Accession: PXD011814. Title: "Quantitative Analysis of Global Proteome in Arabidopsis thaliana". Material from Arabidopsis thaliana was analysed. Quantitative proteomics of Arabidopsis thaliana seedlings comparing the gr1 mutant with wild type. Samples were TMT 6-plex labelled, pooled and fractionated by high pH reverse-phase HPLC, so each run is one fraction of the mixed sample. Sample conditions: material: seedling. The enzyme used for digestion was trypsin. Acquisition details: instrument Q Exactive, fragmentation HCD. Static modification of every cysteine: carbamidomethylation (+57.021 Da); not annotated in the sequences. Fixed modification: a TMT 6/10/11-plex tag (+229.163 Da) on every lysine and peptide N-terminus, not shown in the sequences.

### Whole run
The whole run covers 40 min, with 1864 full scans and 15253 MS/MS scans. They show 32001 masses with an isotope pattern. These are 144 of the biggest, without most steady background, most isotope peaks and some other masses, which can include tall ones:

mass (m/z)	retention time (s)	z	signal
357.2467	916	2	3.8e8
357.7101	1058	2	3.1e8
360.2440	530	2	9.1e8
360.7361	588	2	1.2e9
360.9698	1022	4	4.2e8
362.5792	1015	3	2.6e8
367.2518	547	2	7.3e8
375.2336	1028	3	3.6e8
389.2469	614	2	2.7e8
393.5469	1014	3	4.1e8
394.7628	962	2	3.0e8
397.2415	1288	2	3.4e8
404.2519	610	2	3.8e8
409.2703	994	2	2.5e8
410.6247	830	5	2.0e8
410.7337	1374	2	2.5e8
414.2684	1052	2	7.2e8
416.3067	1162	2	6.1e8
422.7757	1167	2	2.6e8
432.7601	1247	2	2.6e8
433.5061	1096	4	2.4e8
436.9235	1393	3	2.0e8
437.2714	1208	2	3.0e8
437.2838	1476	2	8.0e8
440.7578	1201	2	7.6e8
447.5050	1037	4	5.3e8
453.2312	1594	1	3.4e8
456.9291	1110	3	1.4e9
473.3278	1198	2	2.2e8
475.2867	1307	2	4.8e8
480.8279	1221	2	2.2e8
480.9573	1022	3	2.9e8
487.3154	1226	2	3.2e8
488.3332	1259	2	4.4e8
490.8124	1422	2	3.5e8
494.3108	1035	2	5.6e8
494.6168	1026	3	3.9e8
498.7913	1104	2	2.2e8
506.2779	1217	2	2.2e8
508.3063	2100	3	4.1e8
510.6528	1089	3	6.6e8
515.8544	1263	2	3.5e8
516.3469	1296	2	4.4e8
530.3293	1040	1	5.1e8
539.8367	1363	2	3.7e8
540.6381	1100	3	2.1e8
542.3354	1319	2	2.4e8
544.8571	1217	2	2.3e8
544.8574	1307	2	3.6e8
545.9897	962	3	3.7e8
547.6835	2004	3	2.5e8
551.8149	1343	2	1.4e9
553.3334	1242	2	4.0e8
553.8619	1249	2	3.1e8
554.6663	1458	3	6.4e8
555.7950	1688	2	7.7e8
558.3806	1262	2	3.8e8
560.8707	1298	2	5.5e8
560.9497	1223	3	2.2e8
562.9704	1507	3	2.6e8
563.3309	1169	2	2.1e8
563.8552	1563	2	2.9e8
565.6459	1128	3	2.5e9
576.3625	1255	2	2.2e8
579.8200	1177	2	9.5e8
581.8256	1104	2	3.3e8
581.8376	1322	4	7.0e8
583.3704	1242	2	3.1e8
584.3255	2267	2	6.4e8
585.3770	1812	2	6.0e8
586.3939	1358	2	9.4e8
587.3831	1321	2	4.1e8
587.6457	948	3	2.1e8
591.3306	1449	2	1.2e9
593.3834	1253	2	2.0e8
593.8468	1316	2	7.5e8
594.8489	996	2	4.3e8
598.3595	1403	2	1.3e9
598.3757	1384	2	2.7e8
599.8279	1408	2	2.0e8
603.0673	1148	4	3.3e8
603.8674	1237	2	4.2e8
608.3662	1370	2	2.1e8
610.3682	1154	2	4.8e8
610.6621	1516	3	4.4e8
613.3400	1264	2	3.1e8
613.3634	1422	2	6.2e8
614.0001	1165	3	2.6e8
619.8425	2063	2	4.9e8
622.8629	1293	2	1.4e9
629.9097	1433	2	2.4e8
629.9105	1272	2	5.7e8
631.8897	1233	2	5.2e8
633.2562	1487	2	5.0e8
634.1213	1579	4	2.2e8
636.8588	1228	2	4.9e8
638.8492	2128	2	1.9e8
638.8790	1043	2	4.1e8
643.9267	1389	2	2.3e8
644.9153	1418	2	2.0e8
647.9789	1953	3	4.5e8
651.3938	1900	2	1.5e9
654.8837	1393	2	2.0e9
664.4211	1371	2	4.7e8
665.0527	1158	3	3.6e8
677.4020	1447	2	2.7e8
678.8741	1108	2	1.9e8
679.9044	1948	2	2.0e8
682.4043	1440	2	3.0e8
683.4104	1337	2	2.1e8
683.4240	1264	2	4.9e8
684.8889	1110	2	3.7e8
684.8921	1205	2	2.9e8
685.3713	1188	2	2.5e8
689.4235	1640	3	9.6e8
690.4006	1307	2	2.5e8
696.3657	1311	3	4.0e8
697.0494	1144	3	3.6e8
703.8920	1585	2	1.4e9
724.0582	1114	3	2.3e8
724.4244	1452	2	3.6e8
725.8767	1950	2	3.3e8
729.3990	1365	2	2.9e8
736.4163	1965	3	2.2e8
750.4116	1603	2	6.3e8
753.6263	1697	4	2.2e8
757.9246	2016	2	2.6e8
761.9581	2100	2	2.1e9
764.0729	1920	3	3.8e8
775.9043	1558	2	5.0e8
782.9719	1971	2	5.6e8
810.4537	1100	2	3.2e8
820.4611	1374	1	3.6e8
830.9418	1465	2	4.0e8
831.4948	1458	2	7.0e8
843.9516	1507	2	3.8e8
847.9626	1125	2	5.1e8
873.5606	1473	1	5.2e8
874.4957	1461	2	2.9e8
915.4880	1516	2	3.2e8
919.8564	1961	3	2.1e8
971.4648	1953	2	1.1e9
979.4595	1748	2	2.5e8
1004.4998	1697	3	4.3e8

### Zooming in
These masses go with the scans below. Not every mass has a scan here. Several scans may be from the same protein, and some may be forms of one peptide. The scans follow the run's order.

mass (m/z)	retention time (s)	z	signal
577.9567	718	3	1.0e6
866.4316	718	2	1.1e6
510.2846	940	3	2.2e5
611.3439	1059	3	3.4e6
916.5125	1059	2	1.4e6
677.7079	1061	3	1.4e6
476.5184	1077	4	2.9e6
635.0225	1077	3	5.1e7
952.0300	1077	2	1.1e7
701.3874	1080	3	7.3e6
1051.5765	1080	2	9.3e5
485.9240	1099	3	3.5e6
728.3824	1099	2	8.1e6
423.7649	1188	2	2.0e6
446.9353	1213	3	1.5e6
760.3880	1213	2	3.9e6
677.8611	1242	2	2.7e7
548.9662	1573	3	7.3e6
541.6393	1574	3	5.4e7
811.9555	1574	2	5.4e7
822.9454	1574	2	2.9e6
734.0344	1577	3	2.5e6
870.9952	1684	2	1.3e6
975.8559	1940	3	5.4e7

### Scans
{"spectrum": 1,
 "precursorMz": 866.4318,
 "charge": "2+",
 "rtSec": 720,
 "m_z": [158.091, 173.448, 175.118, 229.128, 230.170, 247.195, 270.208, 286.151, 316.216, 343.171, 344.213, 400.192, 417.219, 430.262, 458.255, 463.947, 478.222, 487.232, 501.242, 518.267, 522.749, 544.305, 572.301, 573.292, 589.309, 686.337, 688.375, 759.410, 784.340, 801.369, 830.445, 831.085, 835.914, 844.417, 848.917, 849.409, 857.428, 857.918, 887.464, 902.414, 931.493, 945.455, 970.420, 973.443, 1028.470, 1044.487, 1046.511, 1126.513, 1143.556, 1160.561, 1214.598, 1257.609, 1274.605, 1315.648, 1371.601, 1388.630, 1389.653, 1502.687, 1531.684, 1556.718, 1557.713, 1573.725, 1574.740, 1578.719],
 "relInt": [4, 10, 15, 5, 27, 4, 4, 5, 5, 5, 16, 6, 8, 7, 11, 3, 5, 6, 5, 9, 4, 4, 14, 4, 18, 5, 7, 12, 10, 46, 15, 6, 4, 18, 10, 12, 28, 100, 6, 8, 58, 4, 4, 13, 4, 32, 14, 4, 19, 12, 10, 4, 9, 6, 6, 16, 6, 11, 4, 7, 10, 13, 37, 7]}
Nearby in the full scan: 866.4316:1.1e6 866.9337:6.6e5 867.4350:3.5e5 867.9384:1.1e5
Fragment ions: 175.118 is y1+ | 417.219 is y5+ | 518.267 is y6+ | 589.309 is y7+ | 688.375 is y8+ | 759.410 is y9+ | 830.445 is y10+ | 931.493 is y11+ | 1046.511 is y12+ | 1160.561 is y13+ | 1274.605 is y14+ | 344.213 is b1+ | 458.255 is b2+ | 572.301 is b3+ | 686.337 is b4+ | 801.369 is b5+ | 902.414 is b6+ | 973.443 is b7+ | 1044.487 is b8+ | 1143.556 is b9+ | 1214.598 is b10+ | 1315.648 is b11+ | 158.091 is y1-NH3+ | 229.128 is y2-NH3+ | 286.151 is y3-NH3+ | 343.171 is y4-NH3+ | 400.192 is y5-NH3+ | 501.242 is y6-NH3+ | 784.340 is b5-NH3+ | 316.216 is a1+ | 430.262 is a2+ | 544.305 is a3+ | 945.455 is a7+ | 857.428 is parent-H2O++ | 857.918 is parent-NH3++ | 230.170 is whole tag
Potential peptides:
1. NNNNDTAAVATGGGAR [99%]

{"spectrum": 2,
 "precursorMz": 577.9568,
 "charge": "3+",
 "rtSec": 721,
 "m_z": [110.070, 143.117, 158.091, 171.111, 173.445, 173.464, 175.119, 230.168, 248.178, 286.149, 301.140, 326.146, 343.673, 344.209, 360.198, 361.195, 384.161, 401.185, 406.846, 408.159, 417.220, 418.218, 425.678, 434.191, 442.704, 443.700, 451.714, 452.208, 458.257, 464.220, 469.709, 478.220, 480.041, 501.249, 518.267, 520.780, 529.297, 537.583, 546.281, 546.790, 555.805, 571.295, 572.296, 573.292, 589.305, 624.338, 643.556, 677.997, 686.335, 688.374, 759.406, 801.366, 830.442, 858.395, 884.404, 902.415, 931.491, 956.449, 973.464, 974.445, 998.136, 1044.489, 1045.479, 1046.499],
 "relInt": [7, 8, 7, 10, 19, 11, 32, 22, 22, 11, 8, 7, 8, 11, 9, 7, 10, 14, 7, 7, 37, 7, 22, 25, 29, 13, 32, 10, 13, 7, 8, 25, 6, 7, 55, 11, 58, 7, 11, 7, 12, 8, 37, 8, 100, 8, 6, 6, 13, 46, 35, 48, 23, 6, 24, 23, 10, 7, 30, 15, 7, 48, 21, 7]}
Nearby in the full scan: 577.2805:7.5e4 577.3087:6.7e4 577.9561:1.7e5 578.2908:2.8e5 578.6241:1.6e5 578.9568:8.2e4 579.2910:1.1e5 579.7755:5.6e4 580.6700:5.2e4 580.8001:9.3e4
The same neutral mass as scan 1, at another charge and at about the same time. The peaks in common include scan 1's y1+, y5+, y6+, y7+, y8+, y9+, y10+ and y11+.
Fragment ions: 175.119 is y1+ | 360.198 is y4+ | 417.220 is y5+ | 518.267 is y6+ | 589.305 is y7+ | 688.374 is y8+ | 759.406 is y9+ | 830.442 is y10+ | 931.491 is y11+ | 344.209 is b1+ | 458.257 is b2+ | 572.296 is b3+ | 686.335 is b4+ | 801.366 is b5+ | 902.415 is b6+ | 973.464 is b7+ | 1044.489 is b8+ | 158.091 is y1-NH3+ | 286.149 is y3-NH3+ | 501.249 is y6-NH3+ | 571.295 is y7-H2O+ | 884.404 is b6-H2O+ | 143.117 is int AV-CO | 171.111 is int AV | 230.168 is whole tag
Potential peptides:
1. NNNNDTAAVATGGGAR [99%]

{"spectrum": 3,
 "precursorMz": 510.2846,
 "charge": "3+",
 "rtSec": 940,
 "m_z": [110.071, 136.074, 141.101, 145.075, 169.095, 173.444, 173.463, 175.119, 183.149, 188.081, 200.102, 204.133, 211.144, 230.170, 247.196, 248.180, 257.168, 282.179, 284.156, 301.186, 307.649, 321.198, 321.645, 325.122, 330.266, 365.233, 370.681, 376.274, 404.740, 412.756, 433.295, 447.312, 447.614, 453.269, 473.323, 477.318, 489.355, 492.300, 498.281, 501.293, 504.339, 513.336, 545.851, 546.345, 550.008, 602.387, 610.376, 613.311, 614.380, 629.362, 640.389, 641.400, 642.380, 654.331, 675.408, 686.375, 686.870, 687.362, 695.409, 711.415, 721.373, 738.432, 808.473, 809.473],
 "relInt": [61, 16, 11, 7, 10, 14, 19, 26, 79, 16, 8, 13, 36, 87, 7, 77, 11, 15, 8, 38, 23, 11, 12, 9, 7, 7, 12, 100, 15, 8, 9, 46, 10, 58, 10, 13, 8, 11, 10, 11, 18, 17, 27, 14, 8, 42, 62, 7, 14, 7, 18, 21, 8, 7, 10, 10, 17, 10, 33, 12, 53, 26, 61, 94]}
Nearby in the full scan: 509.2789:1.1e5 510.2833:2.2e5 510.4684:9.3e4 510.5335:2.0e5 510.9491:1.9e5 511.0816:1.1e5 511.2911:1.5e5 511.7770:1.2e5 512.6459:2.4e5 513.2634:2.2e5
Fragment ions: none made
Potential peptides: unknown

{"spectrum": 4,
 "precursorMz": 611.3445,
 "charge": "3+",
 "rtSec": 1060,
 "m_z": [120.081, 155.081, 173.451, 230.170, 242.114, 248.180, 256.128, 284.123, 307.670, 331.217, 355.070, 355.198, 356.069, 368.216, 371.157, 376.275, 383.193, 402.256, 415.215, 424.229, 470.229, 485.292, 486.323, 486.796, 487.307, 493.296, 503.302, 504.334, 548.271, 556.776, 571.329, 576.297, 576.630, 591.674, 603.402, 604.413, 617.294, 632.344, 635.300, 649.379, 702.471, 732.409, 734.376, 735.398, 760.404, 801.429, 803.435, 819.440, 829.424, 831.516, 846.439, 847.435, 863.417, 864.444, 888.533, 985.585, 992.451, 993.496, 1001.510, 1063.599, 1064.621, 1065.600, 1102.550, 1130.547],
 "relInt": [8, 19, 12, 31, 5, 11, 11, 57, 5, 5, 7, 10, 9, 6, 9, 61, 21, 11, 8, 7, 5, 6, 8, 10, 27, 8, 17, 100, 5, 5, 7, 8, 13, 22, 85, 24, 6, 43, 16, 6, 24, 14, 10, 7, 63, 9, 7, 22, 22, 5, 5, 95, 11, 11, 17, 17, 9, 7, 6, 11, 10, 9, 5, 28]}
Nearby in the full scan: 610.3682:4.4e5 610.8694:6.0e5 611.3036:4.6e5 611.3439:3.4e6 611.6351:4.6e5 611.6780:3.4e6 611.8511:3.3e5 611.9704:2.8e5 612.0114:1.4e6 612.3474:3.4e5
Fragment ions: 376.275 is y1+ | 504.334 is y2+ | 603.402 is y3+ | 702.471 is y4+ | 831.516 is y5+ | 888.533 is y6+ | 985.585 is y7+ | 493.296 is y7++ | 331.217 is b1+ | 402.256 is b2+ | 503.302 is b3+ | 632.344 is b4+ | 760.404 is b5+ | 847.435 is b6+ | 1001.510 is b8+ | 1130.547 is b9+ | 486.323 is y2-H2O+ | 487.307 is y2-NH3+ | 485.292 is b3-H2O+ | 829.424 is b6-H2O+ | 732.409 is a5+ | 819.440 is a6+ | 1102.550 is a9+ | 155.081 is int PG | 242.114 is int SPG | 284.123 is int PGE | 371.157 is int SPGE | 383.193 is int PGEV | 230.170 is whole tag
Potential peptides:
1. TATEQSPGEVVQK [99%]

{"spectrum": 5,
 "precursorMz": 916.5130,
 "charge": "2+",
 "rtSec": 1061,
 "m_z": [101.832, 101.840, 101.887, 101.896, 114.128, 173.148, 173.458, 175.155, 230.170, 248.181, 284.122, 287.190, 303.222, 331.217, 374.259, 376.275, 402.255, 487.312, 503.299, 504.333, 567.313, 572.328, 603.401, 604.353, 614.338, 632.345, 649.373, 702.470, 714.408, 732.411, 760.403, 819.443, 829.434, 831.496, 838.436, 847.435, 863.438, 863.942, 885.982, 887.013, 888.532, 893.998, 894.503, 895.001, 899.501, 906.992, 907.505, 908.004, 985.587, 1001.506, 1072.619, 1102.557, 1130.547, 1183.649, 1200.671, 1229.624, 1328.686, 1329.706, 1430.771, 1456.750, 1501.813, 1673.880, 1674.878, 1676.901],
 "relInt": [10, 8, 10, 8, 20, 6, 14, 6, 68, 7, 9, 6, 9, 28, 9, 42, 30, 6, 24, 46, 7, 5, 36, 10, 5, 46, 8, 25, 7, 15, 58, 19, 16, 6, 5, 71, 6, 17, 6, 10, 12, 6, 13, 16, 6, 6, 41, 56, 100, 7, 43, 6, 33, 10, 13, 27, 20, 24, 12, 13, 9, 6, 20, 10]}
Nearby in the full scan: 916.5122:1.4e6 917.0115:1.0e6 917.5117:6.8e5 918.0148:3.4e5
The same neutral mass as scan 4, in a different charge state and at about the same time. The peaks in common include scan 4's b8+, b9+, y1+, y2+, y3+, y4+, y6+ and y7+.
Fragment ions: 376.275 is y1+ | 504.333 is y2+ | 603.401 is y3+ | 702.470 is y4+ | 888.532 is y6+ | 985.587 is y7+ | 1072.619 is y8+ | 1200.671 is y9+ | 1329.706 is y10+ | 1430.771 is y11+ | 1501.813 is y12+ | 331.217 is b1+ | 402.255 is b2+ | 503.299 is b3+ | 632.345 is b4+ | 760.403 is b5+ | 847.435 is b6+ | 1001.506 is b8+ | 1130.547 is b9+ | 1229.624 is b10+ | 1328.686 is b11+ | 1456.750 is b12+ | 487.312 is y2-NH3+ | 1183.649 is y9-NH3+ | 614.338 is b4-H2O+ | 303.222 is a1+ | 374.259 is a2+ | 604.353 is a4+ | 732.411 is a5+ | 819.443 is a6+ | 1102.557 is a9+ | 907.505 is parent-H2O++ | 908.004 is parent-NH3++ | 284.122 is int PGE | 230.170 is whole tag
Potential peptides:
1. TATEQSPGEVVQK [99%]

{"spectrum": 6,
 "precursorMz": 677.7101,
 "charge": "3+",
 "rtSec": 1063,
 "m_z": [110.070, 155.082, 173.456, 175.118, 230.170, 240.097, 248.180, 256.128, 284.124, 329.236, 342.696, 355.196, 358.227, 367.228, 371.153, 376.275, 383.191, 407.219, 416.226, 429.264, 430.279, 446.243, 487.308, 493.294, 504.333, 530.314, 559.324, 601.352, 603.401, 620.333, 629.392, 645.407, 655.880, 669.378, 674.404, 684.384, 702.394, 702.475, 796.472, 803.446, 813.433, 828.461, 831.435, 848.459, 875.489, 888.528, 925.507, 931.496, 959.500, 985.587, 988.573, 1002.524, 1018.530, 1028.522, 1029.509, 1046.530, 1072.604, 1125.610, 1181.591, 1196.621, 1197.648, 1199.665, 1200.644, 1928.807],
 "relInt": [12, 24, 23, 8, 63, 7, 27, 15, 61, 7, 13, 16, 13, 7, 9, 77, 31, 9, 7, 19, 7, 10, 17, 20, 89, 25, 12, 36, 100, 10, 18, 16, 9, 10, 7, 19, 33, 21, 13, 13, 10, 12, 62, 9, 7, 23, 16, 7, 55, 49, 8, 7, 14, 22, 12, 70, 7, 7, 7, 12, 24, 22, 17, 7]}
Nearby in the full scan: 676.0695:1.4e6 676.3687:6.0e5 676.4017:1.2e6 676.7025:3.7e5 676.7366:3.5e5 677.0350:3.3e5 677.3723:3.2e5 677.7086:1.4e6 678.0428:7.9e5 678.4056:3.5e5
Against scan 4, this peptide measures about 199.10 Da heavier. The two peak together, so the shorter may have broken off the longer in the ion source. Shared peaks include that scan's y1+, y2+, y3+, y4+, y6+, y7+ and y7++. Shifted by that mass: scan 4's b1+ to 530.314 (b3+ here), b2+ to 601.352 (b4+ here), b3+ to 702.394 (b5+ here), b4+ to 831.435 (b6+ here), b5+ to 959.500 (b7+ here).
Fragment ions: 376.275 is y1+ | 504.333 is y2+ | 603.401 is y3+ | 702.475 is y4+ | 888.528 is y6+ | 985.587 is y7+ | 493.294 is y7++ | 1072.604 is y8+ | 358.227 is b1+ | 429.264 is b2+ | 530.314 is b3+ | 601.352 is b4+ | 702.394 is b5+ | 831.435 is b6+ | 959.500 is b7+ | 1046.530 is b8+ | 487.308 is y2-NH3+ | 684.384 is b5-H2O+ | 813.433 is b6-H2O+ | 1028.522 is b8-H2O+ | 1029.509 is b8-NH3+ | 674.404 is a5+ | 803.446 is a6+ | 931.496 is a7+ | 1018.530 is a8+ | 155.082 is int PG | 284.124 is int PGE | 371.153 is int SPGE | 383.191 is int PGEV | 230.170 is whole tag
Potential peptides:
1. QATATEQSPGEVVQK [99%]

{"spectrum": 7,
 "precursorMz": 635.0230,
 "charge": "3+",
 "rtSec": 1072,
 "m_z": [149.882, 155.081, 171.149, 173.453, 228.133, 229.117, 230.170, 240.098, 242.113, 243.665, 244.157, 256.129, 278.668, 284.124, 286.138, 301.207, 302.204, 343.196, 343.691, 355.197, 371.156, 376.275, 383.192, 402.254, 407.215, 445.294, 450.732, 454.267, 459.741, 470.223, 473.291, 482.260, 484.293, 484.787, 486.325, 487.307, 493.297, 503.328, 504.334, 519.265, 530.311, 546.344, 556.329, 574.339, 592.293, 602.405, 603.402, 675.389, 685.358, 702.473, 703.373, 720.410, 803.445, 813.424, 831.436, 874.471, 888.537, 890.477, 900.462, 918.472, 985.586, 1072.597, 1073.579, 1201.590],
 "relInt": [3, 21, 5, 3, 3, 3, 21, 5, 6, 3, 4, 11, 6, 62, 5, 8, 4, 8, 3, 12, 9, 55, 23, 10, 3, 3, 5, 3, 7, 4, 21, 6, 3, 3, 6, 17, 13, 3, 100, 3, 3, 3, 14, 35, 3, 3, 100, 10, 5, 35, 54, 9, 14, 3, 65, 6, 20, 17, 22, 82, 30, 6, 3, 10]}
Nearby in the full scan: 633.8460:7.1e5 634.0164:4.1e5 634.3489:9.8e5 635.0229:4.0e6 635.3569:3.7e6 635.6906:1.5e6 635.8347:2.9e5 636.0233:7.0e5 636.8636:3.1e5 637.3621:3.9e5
Compared with scan 4, the neutral mass is about 71.04 Da heavier. Shared peaks include scan 4's y1+, y2+, y3+, y4+, y6+, y7+ and y7++. Shifted by that mass: that scan's b1+ to 402.254 (b2+ here), b2+ to 473.291 (b3+ here), b3+ to 574.339 (b4+ here), b5+ to 831.436 (b6+ here), b6+ to 918.472 (b7+ here).
Fragment ions: 376.275 is y1+ | 504.334 is y2+ | 603.402 is y3+ | 302.204 is y3++ | 702.473 is y4+ | 888.537 is y6+ | 985.586 is y7+ | 493.297 is y7++ | 301.207 is b1+ | 402.254 is b2+ | 473.291 is b3+ | 574.339 is b4+ | 831.436 is b6+ | 918.472 is b7+ | 1201.590 is b10+ | 486.325 is y2-H2O+ | 487.307 is y2-NH3+ | 244.157 is y2-NH3++ | 484.293 is y7-H2O++ | 484.787 is y7-NH3++ | 556.329 is b4-H2O+ | 813.424 is b6-H2O+ | 900.462 is b7-H2O+ | 445.294 is a3+ | 546.344 is a4+ | 803.445 is a6+ | 890.477 is a7+ | 155.081 is int PG | 228.133 is int VQ | 229.117 is int EV | 242.113 is int SPG | 284.124 is int PGE | 286.138 is int GEV | 371.156 is int SPGE | 383.192 is int PGEV | 482.260 is int PGEVV | 230.170 is whole tag
Potential peptides:
1. ATATEQSPGEVVQK [99%]

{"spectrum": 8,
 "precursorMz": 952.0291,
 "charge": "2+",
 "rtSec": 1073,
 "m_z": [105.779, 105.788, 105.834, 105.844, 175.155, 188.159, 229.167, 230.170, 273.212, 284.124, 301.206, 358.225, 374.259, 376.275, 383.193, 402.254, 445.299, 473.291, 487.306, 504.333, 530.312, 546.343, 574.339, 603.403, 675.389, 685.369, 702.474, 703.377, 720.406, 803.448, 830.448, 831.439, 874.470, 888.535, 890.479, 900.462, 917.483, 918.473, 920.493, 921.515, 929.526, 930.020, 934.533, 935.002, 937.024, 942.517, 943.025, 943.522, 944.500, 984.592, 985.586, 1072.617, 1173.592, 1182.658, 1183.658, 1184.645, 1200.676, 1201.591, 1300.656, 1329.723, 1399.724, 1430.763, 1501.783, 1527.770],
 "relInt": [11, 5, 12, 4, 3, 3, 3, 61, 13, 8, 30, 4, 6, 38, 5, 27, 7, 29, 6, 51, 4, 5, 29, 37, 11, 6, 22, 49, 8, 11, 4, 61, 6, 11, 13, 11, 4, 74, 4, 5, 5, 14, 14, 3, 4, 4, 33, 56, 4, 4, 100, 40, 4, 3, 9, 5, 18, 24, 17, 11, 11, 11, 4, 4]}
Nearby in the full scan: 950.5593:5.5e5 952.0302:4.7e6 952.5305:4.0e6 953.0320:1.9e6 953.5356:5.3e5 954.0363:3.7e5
The same neutral mass as scan 7, at another charge and at about the same time. Shared peaks include that scan's b7+, b10+, y1+, y2+, y3+, y4+, y6+ and y7+.
Fragment ions: 376.275 is y1+ | 504.333 is y2+ | 603.403 is y3+ | 702.474 is y4+ | 888.535 is y6+ | 985.586 is y7+ | 1072.617 is y8+ | 1200.676 is y9+ | 1329.723 is y10+ | 1430.763 is y11+ | 301.206 is b1+ | 402.254 is b2+ | 473.291 is b3+ | 574.339 is b4+ | 703.377 is b5+ | 831.439 is b6+ | 918.473 is b7+ | 1201.591 is b10+ | 1300.656 is b11+ | 1399.724 is b12+ | 1527.770 is b13+ | 487.306 is y2-NH3+ | 1182.658 is y9-H2O+ | 1183.658 is y9-NH3+ | 685.369 is b5-H2O+ | 900.462 is b7-H2O+ | 273.212 is a1+ | 374.259 is a2+ | 445.299 is a3+ | 546.343 is a4+ | 675.389 is a5+ | 803.448 is a6+ | 890.479 is a7+ | 1173.592 is a10+ | 943.025 is parent-H2O++ | 943.522 is parent-NH3++ | 284.124 is int PGE | 383.193 is int PGEV | 230.170 is whole tag
Potential peptides:
1. ATATEQSPGEVVQK [99%]

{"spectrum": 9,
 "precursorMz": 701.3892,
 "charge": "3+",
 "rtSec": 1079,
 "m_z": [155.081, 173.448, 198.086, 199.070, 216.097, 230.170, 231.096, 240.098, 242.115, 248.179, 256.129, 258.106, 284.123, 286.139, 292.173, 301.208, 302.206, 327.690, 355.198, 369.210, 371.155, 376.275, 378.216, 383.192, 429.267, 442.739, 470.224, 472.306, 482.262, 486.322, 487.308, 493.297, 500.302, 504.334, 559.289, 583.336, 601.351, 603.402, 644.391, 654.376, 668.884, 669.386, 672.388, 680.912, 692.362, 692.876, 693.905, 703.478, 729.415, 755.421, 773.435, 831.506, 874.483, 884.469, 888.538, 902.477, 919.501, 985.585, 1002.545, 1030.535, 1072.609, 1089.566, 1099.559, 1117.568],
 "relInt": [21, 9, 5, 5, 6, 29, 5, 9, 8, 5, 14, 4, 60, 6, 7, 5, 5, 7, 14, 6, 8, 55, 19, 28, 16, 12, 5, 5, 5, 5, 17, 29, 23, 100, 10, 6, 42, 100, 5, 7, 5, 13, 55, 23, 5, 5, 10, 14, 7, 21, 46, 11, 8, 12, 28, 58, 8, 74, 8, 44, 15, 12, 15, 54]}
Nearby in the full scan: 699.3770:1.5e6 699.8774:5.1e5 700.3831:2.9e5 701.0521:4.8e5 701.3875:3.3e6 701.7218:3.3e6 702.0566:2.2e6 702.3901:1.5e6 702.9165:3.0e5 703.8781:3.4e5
Relative to scan 6, the neutral mass is about 71.04 Da heavier. Shared peaks include scan 6's y1+, y2+, y3+, y6+, y7+ and y7++. Moved by the same mass: scan 6's b1+ to 429.267 (b2+ here), b2+ to 500.302 (b3+ here), b3+ to 601.351 (b4+ here), b4+ to 672.388 (b5+ here), b5+ to 773.435 (b6+ here).
Fragment ions: 376.275 is y1+ | 504.334 is y2+ | 603.402 is y3+ | 302.206 is y3++ | 831.506 is y5+ | 888.538 is y6+ | 985.585 is y7+ | 493.297 is y7++ | 301.208 is b1+ | 429.267 is b2+ | 500.302 is b3+ | 601.351 is b4+ | 672.388 is b5+ | 773.435 is b6+ | 902.477 is b7+ | 1030.535 is b8+ | 1117.568 is b9+ | 486.322 is y2-H2O+ | 487.308 is y2-NH3+ | 583.336 is b4-H2O+ | 654.376 is b5-H2O+ | 755.421 is b6-H2O+ | 884.469 is b7-H2O+ | 1099.559 is b9-H2O+ | 472.306 is a3+ | 644.391 is a5+ | 874.483 is a7+ | 1002.545 is a8+ | 1089.566 is a9+ | 155.081 is int PG | 198.086 is int QS-H2O | 216.097 is int QS | 231.096 is int TE | 240.098 is int EQ-H2O | 242.115 is int SPG | 258.106 is int EQ | 284.123 is int PGE | 286.139 is int GEV | 371.155 is int SPGE | 383.192 is int PGEV | 482.262 is int PGEVV | 230.170 is whole tag
Potential peptides:
1. AQATATEQSPGEVVQK [99%]

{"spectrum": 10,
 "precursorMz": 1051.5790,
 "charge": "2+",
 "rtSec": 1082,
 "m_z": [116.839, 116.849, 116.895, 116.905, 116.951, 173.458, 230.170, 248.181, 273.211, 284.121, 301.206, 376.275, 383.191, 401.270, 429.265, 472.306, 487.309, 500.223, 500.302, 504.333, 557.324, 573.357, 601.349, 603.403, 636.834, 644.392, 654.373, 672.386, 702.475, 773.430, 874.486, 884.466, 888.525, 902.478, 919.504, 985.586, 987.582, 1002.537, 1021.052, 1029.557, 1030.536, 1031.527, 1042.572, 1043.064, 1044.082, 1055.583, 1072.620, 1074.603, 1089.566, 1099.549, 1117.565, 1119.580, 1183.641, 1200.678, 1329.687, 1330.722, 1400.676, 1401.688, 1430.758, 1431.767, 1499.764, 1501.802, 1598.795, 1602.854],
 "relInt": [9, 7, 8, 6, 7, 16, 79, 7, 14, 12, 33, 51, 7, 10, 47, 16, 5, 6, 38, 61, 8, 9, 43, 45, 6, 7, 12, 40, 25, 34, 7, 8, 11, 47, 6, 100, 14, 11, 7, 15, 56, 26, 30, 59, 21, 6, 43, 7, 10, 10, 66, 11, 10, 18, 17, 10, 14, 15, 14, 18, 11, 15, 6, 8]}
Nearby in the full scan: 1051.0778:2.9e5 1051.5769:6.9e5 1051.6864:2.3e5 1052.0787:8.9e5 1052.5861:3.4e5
The same neutral mass as scan 9, in a different charge state and at about the same time. Shared peaks include scan 9's b7+, b8+, b9+, y1+, y2+, y3+, y6+ and y7+.
Fragment ions: 376.275 is y1+ | 504.333 is y2+ | 603.403 is y3+ | 702.475 is y4+ | 888.525 is y6+ | 985.586 is y7+ | 1072.620 is y8+ | 1200.678 is y9+ | 1430.758 is y11+ | 1501.802 is y12+ | 1602.854 is y13+ | 301.206 is b1+ | 429.265 is b2+ | 500.302 is b3+ | 601.349 is b4+ | 672.386 is b5+ | 773.430 is b6+ | 902.478 is b7+ | 1030.536 is b8+ | 1117.565 is b9+ | 1400.676 is b12+ | 1499.764 is b13+ | 487.309 is y2-NH3+ | 1055.583 is y8-NH3+ | 1183.641 is y9-NH3+ | 654.373 is b5-H2O+ | 884.466 is b7-H2O+ | 1099.549 is b9-H2O+ | 273.211 is a1+ | 401.270 is a2+ | 472.306 is a3+ | 573.357 is a4+ | 644.392 is a5+ | 874.486 is a7+ | 1002.537 is a8+ | 1089.566 is a9+ | 1042.572 is parent-H2O++ | 1043.064 is parent-NH3++ | 284.121 is int PGE | 383.191 is int PGEV | 230.170 is whole tag | 1401.688 is b12+ M+1 | 1431.767 is y11+ M+1
Potential peptides:
1. AQATATEQSPGEVVQK [99%]

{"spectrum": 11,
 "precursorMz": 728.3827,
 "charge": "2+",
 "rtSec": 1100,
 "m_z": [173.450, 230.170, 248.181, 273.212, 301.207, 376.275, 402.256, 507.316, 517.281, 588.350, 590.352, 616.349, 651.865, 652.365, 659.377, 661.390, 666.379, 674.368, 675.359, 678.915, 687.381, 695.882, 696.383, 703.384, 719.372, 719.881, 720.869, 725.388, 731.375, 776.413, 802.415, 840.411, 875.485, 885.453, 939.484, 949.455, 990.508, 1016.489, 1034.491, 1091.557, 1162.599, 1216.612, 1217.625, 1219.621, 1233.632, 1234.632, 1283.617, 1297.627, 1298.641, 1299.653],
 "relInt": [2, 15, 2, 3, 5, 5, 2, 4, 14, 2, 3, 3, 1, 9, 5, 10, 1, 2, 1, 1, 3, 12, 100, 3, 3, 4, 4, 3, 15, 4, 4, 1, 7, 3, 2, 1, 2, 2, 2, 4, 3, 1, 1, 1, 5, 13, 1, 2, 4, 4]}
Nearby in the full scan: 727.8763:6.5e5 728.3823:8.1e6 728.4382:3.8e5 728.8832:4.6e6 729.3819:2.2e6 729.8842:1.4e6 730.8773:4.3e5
Fragment ions: 376.275 is y1+ | 507.316 is y2+ | 725.388 is y4+ | 840.411 is y5+ | 939.484 is y6+ | 301.207 is b1+ | 402.256 is b2+ | 517.281 is b3+ | 616.349 is b4+ | 731.375 is b5+ | 802.415 is b6+ | 949.455 is b7+ | 590.352 is y3-CH4SO+ | 661.390 is y4-CH4SO+ | 776.413 is y5-CH4SO+ | 875.485 is y6-CH4SO+ | 990.508 is y7-CH4SO+ | 1091.557 is y8-CH4SO+ | 885.453 is b7-CH4SO+ | 1016.489 is b8-CH4SO+ | 273.212 is a1+ | 703.384 is a5+ | 696.383 is parent-CH4SO++ | 719.372 is parent-H2O++ | 230.170 is whole tag
Potential peptides:
1. ATDVDAM(ox)MK [99%]

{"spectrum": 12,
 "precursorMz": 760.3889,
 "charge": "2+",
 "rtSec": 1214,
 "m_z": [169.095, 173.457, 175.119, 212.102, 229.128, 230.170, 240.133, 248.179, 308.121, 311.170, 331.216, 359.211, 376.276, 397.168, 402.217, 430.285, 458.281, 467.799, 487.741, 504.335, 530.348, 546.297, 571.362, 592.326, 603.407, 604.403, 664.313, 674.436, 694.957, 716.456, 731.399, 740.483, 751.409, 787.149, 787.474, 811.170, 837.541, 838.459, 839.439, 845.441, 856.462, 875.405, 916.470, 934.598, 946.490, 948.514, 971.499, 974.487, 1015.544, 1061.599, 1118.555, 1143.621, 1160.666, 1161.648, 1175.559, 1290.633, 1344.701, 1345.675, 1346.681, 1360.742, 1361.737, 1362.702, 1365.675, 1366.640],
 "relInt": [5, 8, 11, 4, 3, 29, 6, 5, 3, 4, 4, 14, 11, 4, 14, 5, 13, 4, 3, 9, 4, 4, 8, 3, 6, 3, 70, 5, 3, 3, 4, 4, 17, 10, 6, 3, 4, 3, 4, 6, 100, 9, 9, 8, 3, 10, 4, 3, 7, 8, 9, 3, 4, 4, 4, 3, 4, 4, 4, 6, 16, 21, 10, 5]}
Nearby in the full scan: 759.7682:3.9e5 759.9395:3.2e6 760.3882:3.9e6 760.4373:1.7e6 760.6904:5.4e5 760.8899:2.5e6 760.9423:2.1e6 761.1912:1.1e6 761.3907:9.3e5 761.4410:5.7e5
Fragment ions: 175.119 is y1+ | 546.297 is y6+ | 856.462 is y9+ | 971.499 is y10+ | 1118.555 is y11+ | 402.217 is b2+ | 664.313 is b4+ | 875.405 is b6+ | 974.487 is b7+ | 1175.559 is b10+ | 1345.675 is b12+ | 229.128 is y2-NH3+ | 838.459 is y9-H2O+ | 839.439 is y9-NH3+ | 212.102 is int PN | 311.170 is int PNV | 230.170 is whole tag | 1346.681 is b12+ M+1
Potential peptides:
1. GDFDPNVSGGVAR [99%]

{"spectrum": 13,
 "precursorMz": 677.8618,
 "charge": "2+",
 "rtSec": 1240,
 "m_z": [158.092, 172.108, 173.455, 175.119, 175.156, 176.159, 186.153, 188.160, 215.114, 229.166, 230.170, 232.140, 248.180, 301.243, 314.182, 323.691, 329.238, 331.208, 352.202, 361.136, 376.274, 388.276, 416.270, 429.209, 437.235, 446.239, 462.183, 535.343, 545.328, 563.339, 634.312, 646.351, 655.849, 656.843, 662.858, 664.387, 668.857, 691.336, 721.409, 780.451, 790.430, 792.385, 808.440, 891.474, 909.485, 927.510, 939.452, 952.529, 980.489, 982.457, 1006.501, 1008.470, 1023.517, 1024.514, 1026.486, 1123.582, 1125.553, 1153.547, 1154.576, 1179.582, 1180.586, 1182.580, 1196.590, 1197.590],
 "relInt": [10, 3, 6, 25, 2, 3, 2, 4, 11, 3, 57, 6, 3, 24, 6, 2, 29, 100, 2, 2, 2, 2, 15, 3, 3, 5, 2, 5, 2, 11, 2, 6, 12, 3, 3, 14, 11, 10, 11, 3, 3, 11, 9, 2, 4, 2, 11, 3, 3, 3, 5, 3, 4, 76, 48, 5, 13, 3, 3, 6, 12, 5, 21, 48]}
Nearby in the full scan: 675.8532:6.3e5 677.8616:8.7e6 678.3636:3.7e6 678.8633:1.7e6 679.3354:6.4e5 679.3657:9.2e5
Fragment ions: 175.119 is y1+ | 232.140 is y2+ | 331.208 is y3+ | 446.239 is y4+ | 634.312 is y6+ | 691.336 is y7+ | 792.385 is y8+ | 939.452 is y9+ | 1026.486 is y10+ | 329.238 is b1+ | 416.270 is b2+ | 563.339 is b3+ | 664.387 is b4+ | 721.409 is b5+ | 808.440 is b6+ | 909.485 is b7+ | 1024.514 is b8+ | 1123.582 is b9+ | 158.092 is y1-NH3+ | 215.114 is y2-NH3+ | 314.182 is y3-NH3+ | 429.209 is y4-NH3+ | 1008.470 is y10-H2O+ | 545.328 is b3-H2O+ | 790.430 is b6-H2O+ | 891.474 is b7-H2O+ | 1006.501 is b8-H2O+ | 301.243 is a1+ | 388.276 is a2+ | 535.343 is a3+ | 668.857 is parent-H2O++ | 361.136 is int GSTD | 230.170 is whole tag
Potential peptides:
1. VSFTGSTDVGR [99%]

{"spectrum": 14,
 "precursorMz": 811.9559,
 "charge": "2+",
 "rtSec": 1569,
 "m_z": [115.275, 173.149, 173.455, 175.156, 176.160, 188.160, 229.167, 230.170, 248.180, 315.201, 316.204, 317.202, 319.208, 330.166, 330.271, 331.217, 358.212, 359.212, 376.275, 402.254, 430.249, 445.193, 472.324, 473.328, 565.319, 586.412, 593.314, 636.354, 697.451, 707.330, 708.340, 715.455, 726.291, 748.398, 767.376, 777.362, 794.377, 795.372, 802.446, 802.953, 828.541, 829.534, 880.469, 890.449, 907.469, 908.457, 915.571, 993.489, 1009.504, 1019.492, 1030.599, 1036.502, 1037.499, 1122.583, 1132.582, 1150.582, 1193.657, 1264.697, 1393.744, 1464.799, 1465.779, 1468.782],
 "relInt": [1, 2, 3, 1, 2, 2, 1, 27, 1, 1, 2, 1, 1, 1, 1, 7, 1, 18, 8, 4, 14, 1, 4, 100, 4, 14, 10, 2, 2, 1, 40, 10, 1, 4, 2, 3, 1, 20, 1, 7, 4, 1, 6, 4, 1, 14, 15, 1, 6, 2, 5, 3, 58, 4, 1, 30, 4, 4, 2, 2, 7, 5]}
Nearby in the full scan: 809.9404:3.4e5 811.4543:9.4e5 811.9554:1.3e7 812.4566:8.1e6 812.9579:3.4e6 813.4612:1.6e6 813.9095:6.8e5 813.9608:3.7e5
Fragment ions: 376.275 is y1+ | 473.328 is y2+ | 586.412 is y3+ | 715.455 is y4+ | 828.541 is y5+ | 915.571 is y6+ | 1030.599 is y7+ | 1193.657 is y8+ | 1264.697 is y9+ | 359.212 is b1+ | 430.249 is b2+ | 593.314 is b3+ | 708.340 is b4+ | 795.372 is b5+ | 908.457 is b6+ | 1037.499 is b7+ | 1150.582 is b8+ | 697.451 is y4-H2O+ | 777.362 is b5-H2O+ | 890.449 is b6-H2O+ | 1019.492 is b7-H2O+ | 1132.582 is b8-H2O+ | 331.217 is a1+ | 402.254 is a2+ | 565.319 is a3+ | 767.376 is a5+ | 1009.504 is a7+ | 1122.583 is a8+ | 802.953 is parent-H2O++ | 330.166 is int SIE | 445.193 is int DSIE | 230.170 is whole tag
Potential peptides:
1. EAYDSIEIPK [99%]

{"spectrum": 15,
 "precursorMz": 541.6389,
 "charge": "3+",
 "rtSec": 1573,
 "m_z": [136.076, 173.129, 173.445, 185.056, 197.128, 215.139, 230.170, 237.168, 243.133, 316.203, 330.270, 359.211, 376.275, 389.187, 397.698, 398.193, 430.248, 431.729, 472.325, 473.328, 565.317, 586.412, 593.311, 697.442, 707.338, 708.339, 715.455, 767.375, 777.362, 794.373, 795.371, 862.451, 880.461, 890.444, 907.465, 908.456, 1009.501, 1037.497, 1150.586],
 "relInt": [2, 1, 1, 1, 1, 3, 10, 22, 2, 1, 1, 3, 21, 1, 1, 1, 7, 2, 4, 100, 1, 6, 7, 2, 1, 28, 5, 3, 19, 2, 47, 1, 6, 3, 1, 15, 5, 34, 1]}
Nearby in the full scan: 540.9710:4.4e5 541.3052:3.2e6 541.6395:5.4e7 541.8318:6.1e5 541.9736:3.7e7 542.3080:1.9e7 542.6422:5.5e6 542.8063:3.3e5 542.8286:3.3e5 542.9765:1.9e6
The same neutral mass as scan 14, at another charge and at about the same time. The peaks in common include that scan's b5+, b6+, b7+, b8+, y1+, y2+, y3+ and y4+.
Fragment ions: 376.275 is y1+ | 473.328 is y2+ | 237.168 is y2++ | 586.412 is y3+ | 715.455 is y4+ | 359.211 is b1+ | 430.248 is b2+ | 593.311 is b3+ | 708.339 is b4+ | 795.371 is b5+ | 908.456 is b6+ | 1037.497 is b7+ | 1150.586 is b8+ | 697.442 is y4-H2O+ | 777.362 is b5-H2O+ | 890.444 is b6-H2O+ | 565.317 is a3+ | 767.375 is a5+ | 880.461 is a6+ | 1009.501 is a7+ | 215.139 is int IE-CO | 243.133 is int IE | 136.076 is imm(Y) | 230.170 is whole tag
Potential peptides:
1. EAYDSIEIPK [99%]

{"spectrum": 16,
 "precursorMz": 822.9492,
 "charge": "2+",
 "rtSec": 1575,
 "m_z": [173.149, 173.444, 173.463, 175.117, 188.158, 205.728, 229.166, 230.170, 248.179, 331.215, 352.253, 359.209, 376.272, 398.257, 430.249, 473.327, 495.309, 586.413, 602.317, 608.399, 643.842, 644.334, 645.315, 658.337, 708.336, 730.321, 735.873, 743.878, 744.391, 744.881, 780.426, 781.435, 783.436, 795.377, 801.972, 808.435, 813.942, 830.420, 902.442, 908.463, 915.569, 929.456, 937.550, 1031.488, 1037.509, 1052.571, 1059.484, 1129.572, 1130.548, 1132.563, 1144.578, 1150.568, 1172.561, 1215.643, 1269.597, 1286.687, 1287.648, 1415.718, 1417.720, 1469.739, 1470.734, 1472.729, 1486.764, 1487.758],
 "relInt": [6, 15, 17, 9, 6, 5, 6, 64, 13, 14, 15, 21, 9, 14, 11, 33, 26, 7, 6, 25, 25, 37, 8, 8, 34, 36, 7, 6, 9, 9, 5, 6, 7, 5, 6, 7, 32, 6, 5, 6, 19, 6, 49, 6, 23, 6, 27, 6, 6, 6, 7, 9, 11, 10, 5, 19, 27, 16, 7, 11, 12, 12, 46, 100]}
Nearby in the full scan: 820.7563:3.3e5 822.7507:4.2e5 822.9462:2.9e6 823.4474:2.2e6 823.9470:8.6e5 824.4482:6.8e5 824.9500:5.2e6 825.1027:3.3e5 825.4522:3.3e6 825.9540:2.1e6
Compared with scan 14, this peptide measures about 21.99 Da heavier. Shared peaks include that scan's b1+, b2+, b4+, b5+, b6+, y1+, y2+ and y3+. Shifted by that mass: scan 14's b7+ to 1059.484, b8+ to 1172.561, y6+ to 937.550, y7+ to 1052.571, y8+ to 1215.643.
Fragment ions: 376.272 is y1+ | 473.327 is y2+ | 586.413 is y3+ | 937.550 is y6+ | 1052.571 is y7+ | 1215.643 is y8+ | 1286.687 is y9+ | 643.842 is y9++ | 359.209 is b1+ | 430.249 is b2+ | 708.336 is b4+ | 795.377 is b5+ | 908.463 is b6+ | 1059.484 is b7+ | 1172.561 is b8+ | 1269.597 is b9+ | 331.215 is a1+ | 1031.488 is a7+ | 813.942 is parent-H2O++ | 230.170 is whole tag
Potential peptides:
1. EAYDSIEIPK with a sodium ion in place of a proton (+21.982 Da); the site is not settled [90%]

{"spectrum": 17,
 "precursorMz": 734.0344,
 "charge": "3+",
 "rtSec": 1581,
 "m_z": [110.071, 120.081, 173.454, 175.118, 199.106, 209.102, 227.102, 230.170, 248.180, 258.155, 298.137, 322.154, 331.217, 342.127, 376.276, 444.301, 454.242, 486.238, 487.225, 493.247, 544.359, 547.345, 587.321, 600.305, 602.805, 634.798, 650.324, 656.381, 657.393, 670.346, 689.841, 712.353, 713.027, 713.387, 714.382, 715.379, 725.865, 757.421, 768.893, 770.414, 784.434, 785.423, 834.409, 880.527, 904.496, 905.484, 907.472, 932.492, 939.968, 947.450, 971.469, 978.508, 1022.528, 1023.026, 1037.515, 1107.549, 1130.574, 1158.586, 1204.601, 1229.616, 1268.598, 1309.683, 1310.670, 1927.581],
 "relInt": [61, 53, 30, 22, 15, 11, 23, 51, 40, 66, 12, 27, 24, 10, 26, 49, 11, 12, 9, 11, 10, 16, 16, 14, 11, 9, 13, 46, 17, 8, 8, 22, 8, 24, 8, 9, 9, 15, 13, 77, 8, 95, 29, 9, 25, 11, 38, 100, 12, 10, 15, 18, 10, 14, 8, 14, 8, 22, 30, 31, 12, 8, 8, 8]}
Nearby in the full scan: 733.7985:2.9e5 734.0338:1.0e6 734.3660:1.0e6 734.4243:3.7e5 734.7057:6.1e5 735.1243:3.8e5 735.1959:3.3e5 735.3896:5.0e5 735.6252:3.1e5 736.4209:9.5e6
Fragment ions: 175.118 is y1+ | 322.154 is y2+ | 834.409 is y7+ | 971.469 is y8+ | 486.238 is y8++ | 1268.598 is y11+ | 634.798 is y11++ | 331.217 is b1+ | 444.301 is b2+ | 656.381 is b4+ | 785.423 is b5+ | 932.492 is b6+ | 1158.586 is b8+ | 1229.616 is b9+ | 712.353 is b11++ | 768.893 is b12++ | 939.968 is b15++ | 258.155 is y2-CH4SO+ | 487.225 is y4-CH4SO+ | 600.305 is y5-CH4SO+ | 713.387 is y6-CH4SO+ | 770.414 is y7-CH4SO+ | 907.472 is y8-CH4SO+ | 454.242 is y8-CH4SO++ | 978.508 is y9-CH4SO+ | 1107.549 is y10-CH4SO+ | 1204.601 is y11-CH4SO+ | 602.805 is y11-CH4SO++ | 904.496 is a6+ | 199.106 is int PE-CO | 209.102 is int AH | 227.102 is int PE | 298.137 is int PEA | 342.127 is int PDE | 110.071 is imm(H) | 120.081 is imm(F) | 230.170 is whole tag
Potential peptides:
1. TLPDEFPEAHGLINDM(ox)R [99%]

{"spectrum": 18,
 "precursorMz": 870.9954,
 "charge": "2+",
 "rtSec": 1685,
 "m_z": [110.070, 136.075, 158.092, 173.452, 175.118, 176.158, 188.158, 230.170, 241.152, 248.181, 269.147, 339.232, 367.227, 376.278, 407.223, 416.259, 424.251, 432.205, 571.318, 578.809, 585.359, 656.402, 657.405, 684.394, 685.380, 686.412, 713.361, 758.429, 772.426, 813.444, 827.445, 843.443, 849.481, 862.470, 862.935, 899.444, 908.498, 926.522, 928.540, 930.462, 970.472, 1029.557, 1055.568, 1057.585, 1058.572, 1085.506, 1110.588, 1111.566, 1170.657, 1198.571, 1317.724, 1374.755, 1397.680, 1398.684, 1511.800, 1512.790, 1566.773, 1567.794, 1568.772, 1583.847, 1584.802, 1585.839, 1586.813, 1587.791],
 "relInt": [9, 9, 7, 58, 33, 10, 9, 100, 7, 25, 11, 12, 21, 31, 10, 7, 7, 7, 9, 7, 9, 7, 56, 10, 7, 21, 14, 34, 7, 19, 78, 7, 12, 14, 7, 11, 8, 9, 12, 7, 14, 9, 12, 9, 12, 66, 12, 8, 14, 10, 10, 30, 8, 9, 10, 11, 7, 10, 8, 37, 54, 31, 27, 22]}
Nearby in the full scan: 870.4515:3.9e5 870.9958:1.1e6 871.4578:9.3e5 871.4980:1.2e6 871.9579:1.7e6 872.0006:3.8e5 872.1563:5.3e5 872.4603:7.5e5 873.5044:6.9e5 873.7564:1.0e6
Fragment ions: 175.118 is y1+ | 585.359 is y5+ | 686.412 is y6+ | 928.540 is y8+ | 1057.585 is y9+ | 1170.657 is y10+ | 1317.724 is y11+ | 1374.755 is y12+ | 367.227 is b1+ | 424.251 is b2+ | 571.318 is b3+ | 684.394 is b4+ | 813.444 is b5+ | 926.522 is b6+ | 1055.568 is b7+ | 578.809 is b8++ | 158.092 is y1-NH3+ | 908.498 is b6-H2O+ | 339.232 is a1+ | 656.402 is a4+ | 862.470 is parent-NH3++ | 110.070 is imm(H) | 230.170 is whole tag
Potential peptides:
1. HGFIEIETPILSR [99%]

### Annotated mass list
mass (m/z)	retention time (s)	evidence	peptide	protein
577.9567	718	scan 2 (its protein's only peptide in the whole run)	NNNNDTAAVATGGGAR	TCP8 (rests on one peptide)
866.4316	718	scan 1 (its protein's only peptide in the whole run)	NNNNDTAAVATGGGAR	TCP8 (rests on one peptide)
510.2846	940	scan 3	unlabelled	-
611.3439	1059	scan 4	TATEQSPGEVVQK	At1g24360
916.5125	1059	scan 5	TATEQSPGEVVQK	At1g24360
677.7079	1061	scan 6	QATATEQSPGEVVQK	At1g24360
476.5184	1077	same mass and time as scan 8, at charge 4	ATATEQSPGEVVQK	At1g24360
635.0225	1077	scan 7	ATATEQSPGEVVQK	At1g24360
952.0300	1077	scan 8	ATATEQSPGEVVQK	At1g24360
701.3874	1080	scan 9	AQATATEQSPGEVVQK	At1g24360
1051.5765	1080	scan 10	AQATATEQSPGEVVQK	At1g24360
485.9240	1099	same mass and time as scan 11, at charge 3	ATDVDAM(ox)MK	At1g24360
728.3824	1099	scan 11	ATDVDAM(ox)MK	At1g24360
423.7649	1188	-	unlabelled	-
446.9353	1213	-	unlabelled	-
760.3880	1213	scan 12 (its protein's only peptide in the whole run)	GDFDPNVSGGVAR	Uncharacterized protein (A0A5S9XD64) (rests on one peptide)
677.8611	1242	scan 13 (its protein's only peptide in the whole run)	VSFTGSTDVGR	ALDH2C4 (rests on one peptide)
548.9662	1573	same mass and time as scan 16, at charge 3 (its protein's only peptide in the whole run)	EAYDSIEIPK, carrying a sodium ion in place of a proton (+21.982 Da) at an undetermined site	At3g52300 (rests on one peptide)
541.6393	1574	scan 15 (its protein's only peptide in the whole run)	EAYDSIEIPK	At3g52300 (rests on one peptide)
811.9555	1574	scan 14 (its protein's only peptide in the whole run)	EAYDSIEIPK	At3g52300 (rests on one peptide)
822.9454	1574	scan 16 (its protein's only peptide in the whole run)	EAYDSIEIPK plus a sodium ion in place of a proton (+21.982 Da), site not determined	At3g52300 (rests on one peptide)
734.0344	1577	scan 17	TLPDEFPEAHGLINDM(ox)R	At4g33760
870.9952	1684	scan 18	HGFIEIETPILSR	At4g33760
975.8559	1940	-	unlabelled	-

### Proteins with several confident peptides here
- Scans 4, 5, 6, 7, 8, 9, 10 and 11: 5 peptides of 3-oxoacyl-[acyl-carrier-protein] reductase, chloroplastic (At1g24360, P33207). These scans cover residues 58-73 and 138-146 of its 319 residues.
- Scans 17 and 18: 2 peptides of Aspartate--tRNA ligase, chloroplastic/mitochondrial (At4g33760, F4JJT9). These scans cover residues 122-138 and 237-249 of its 664 residues.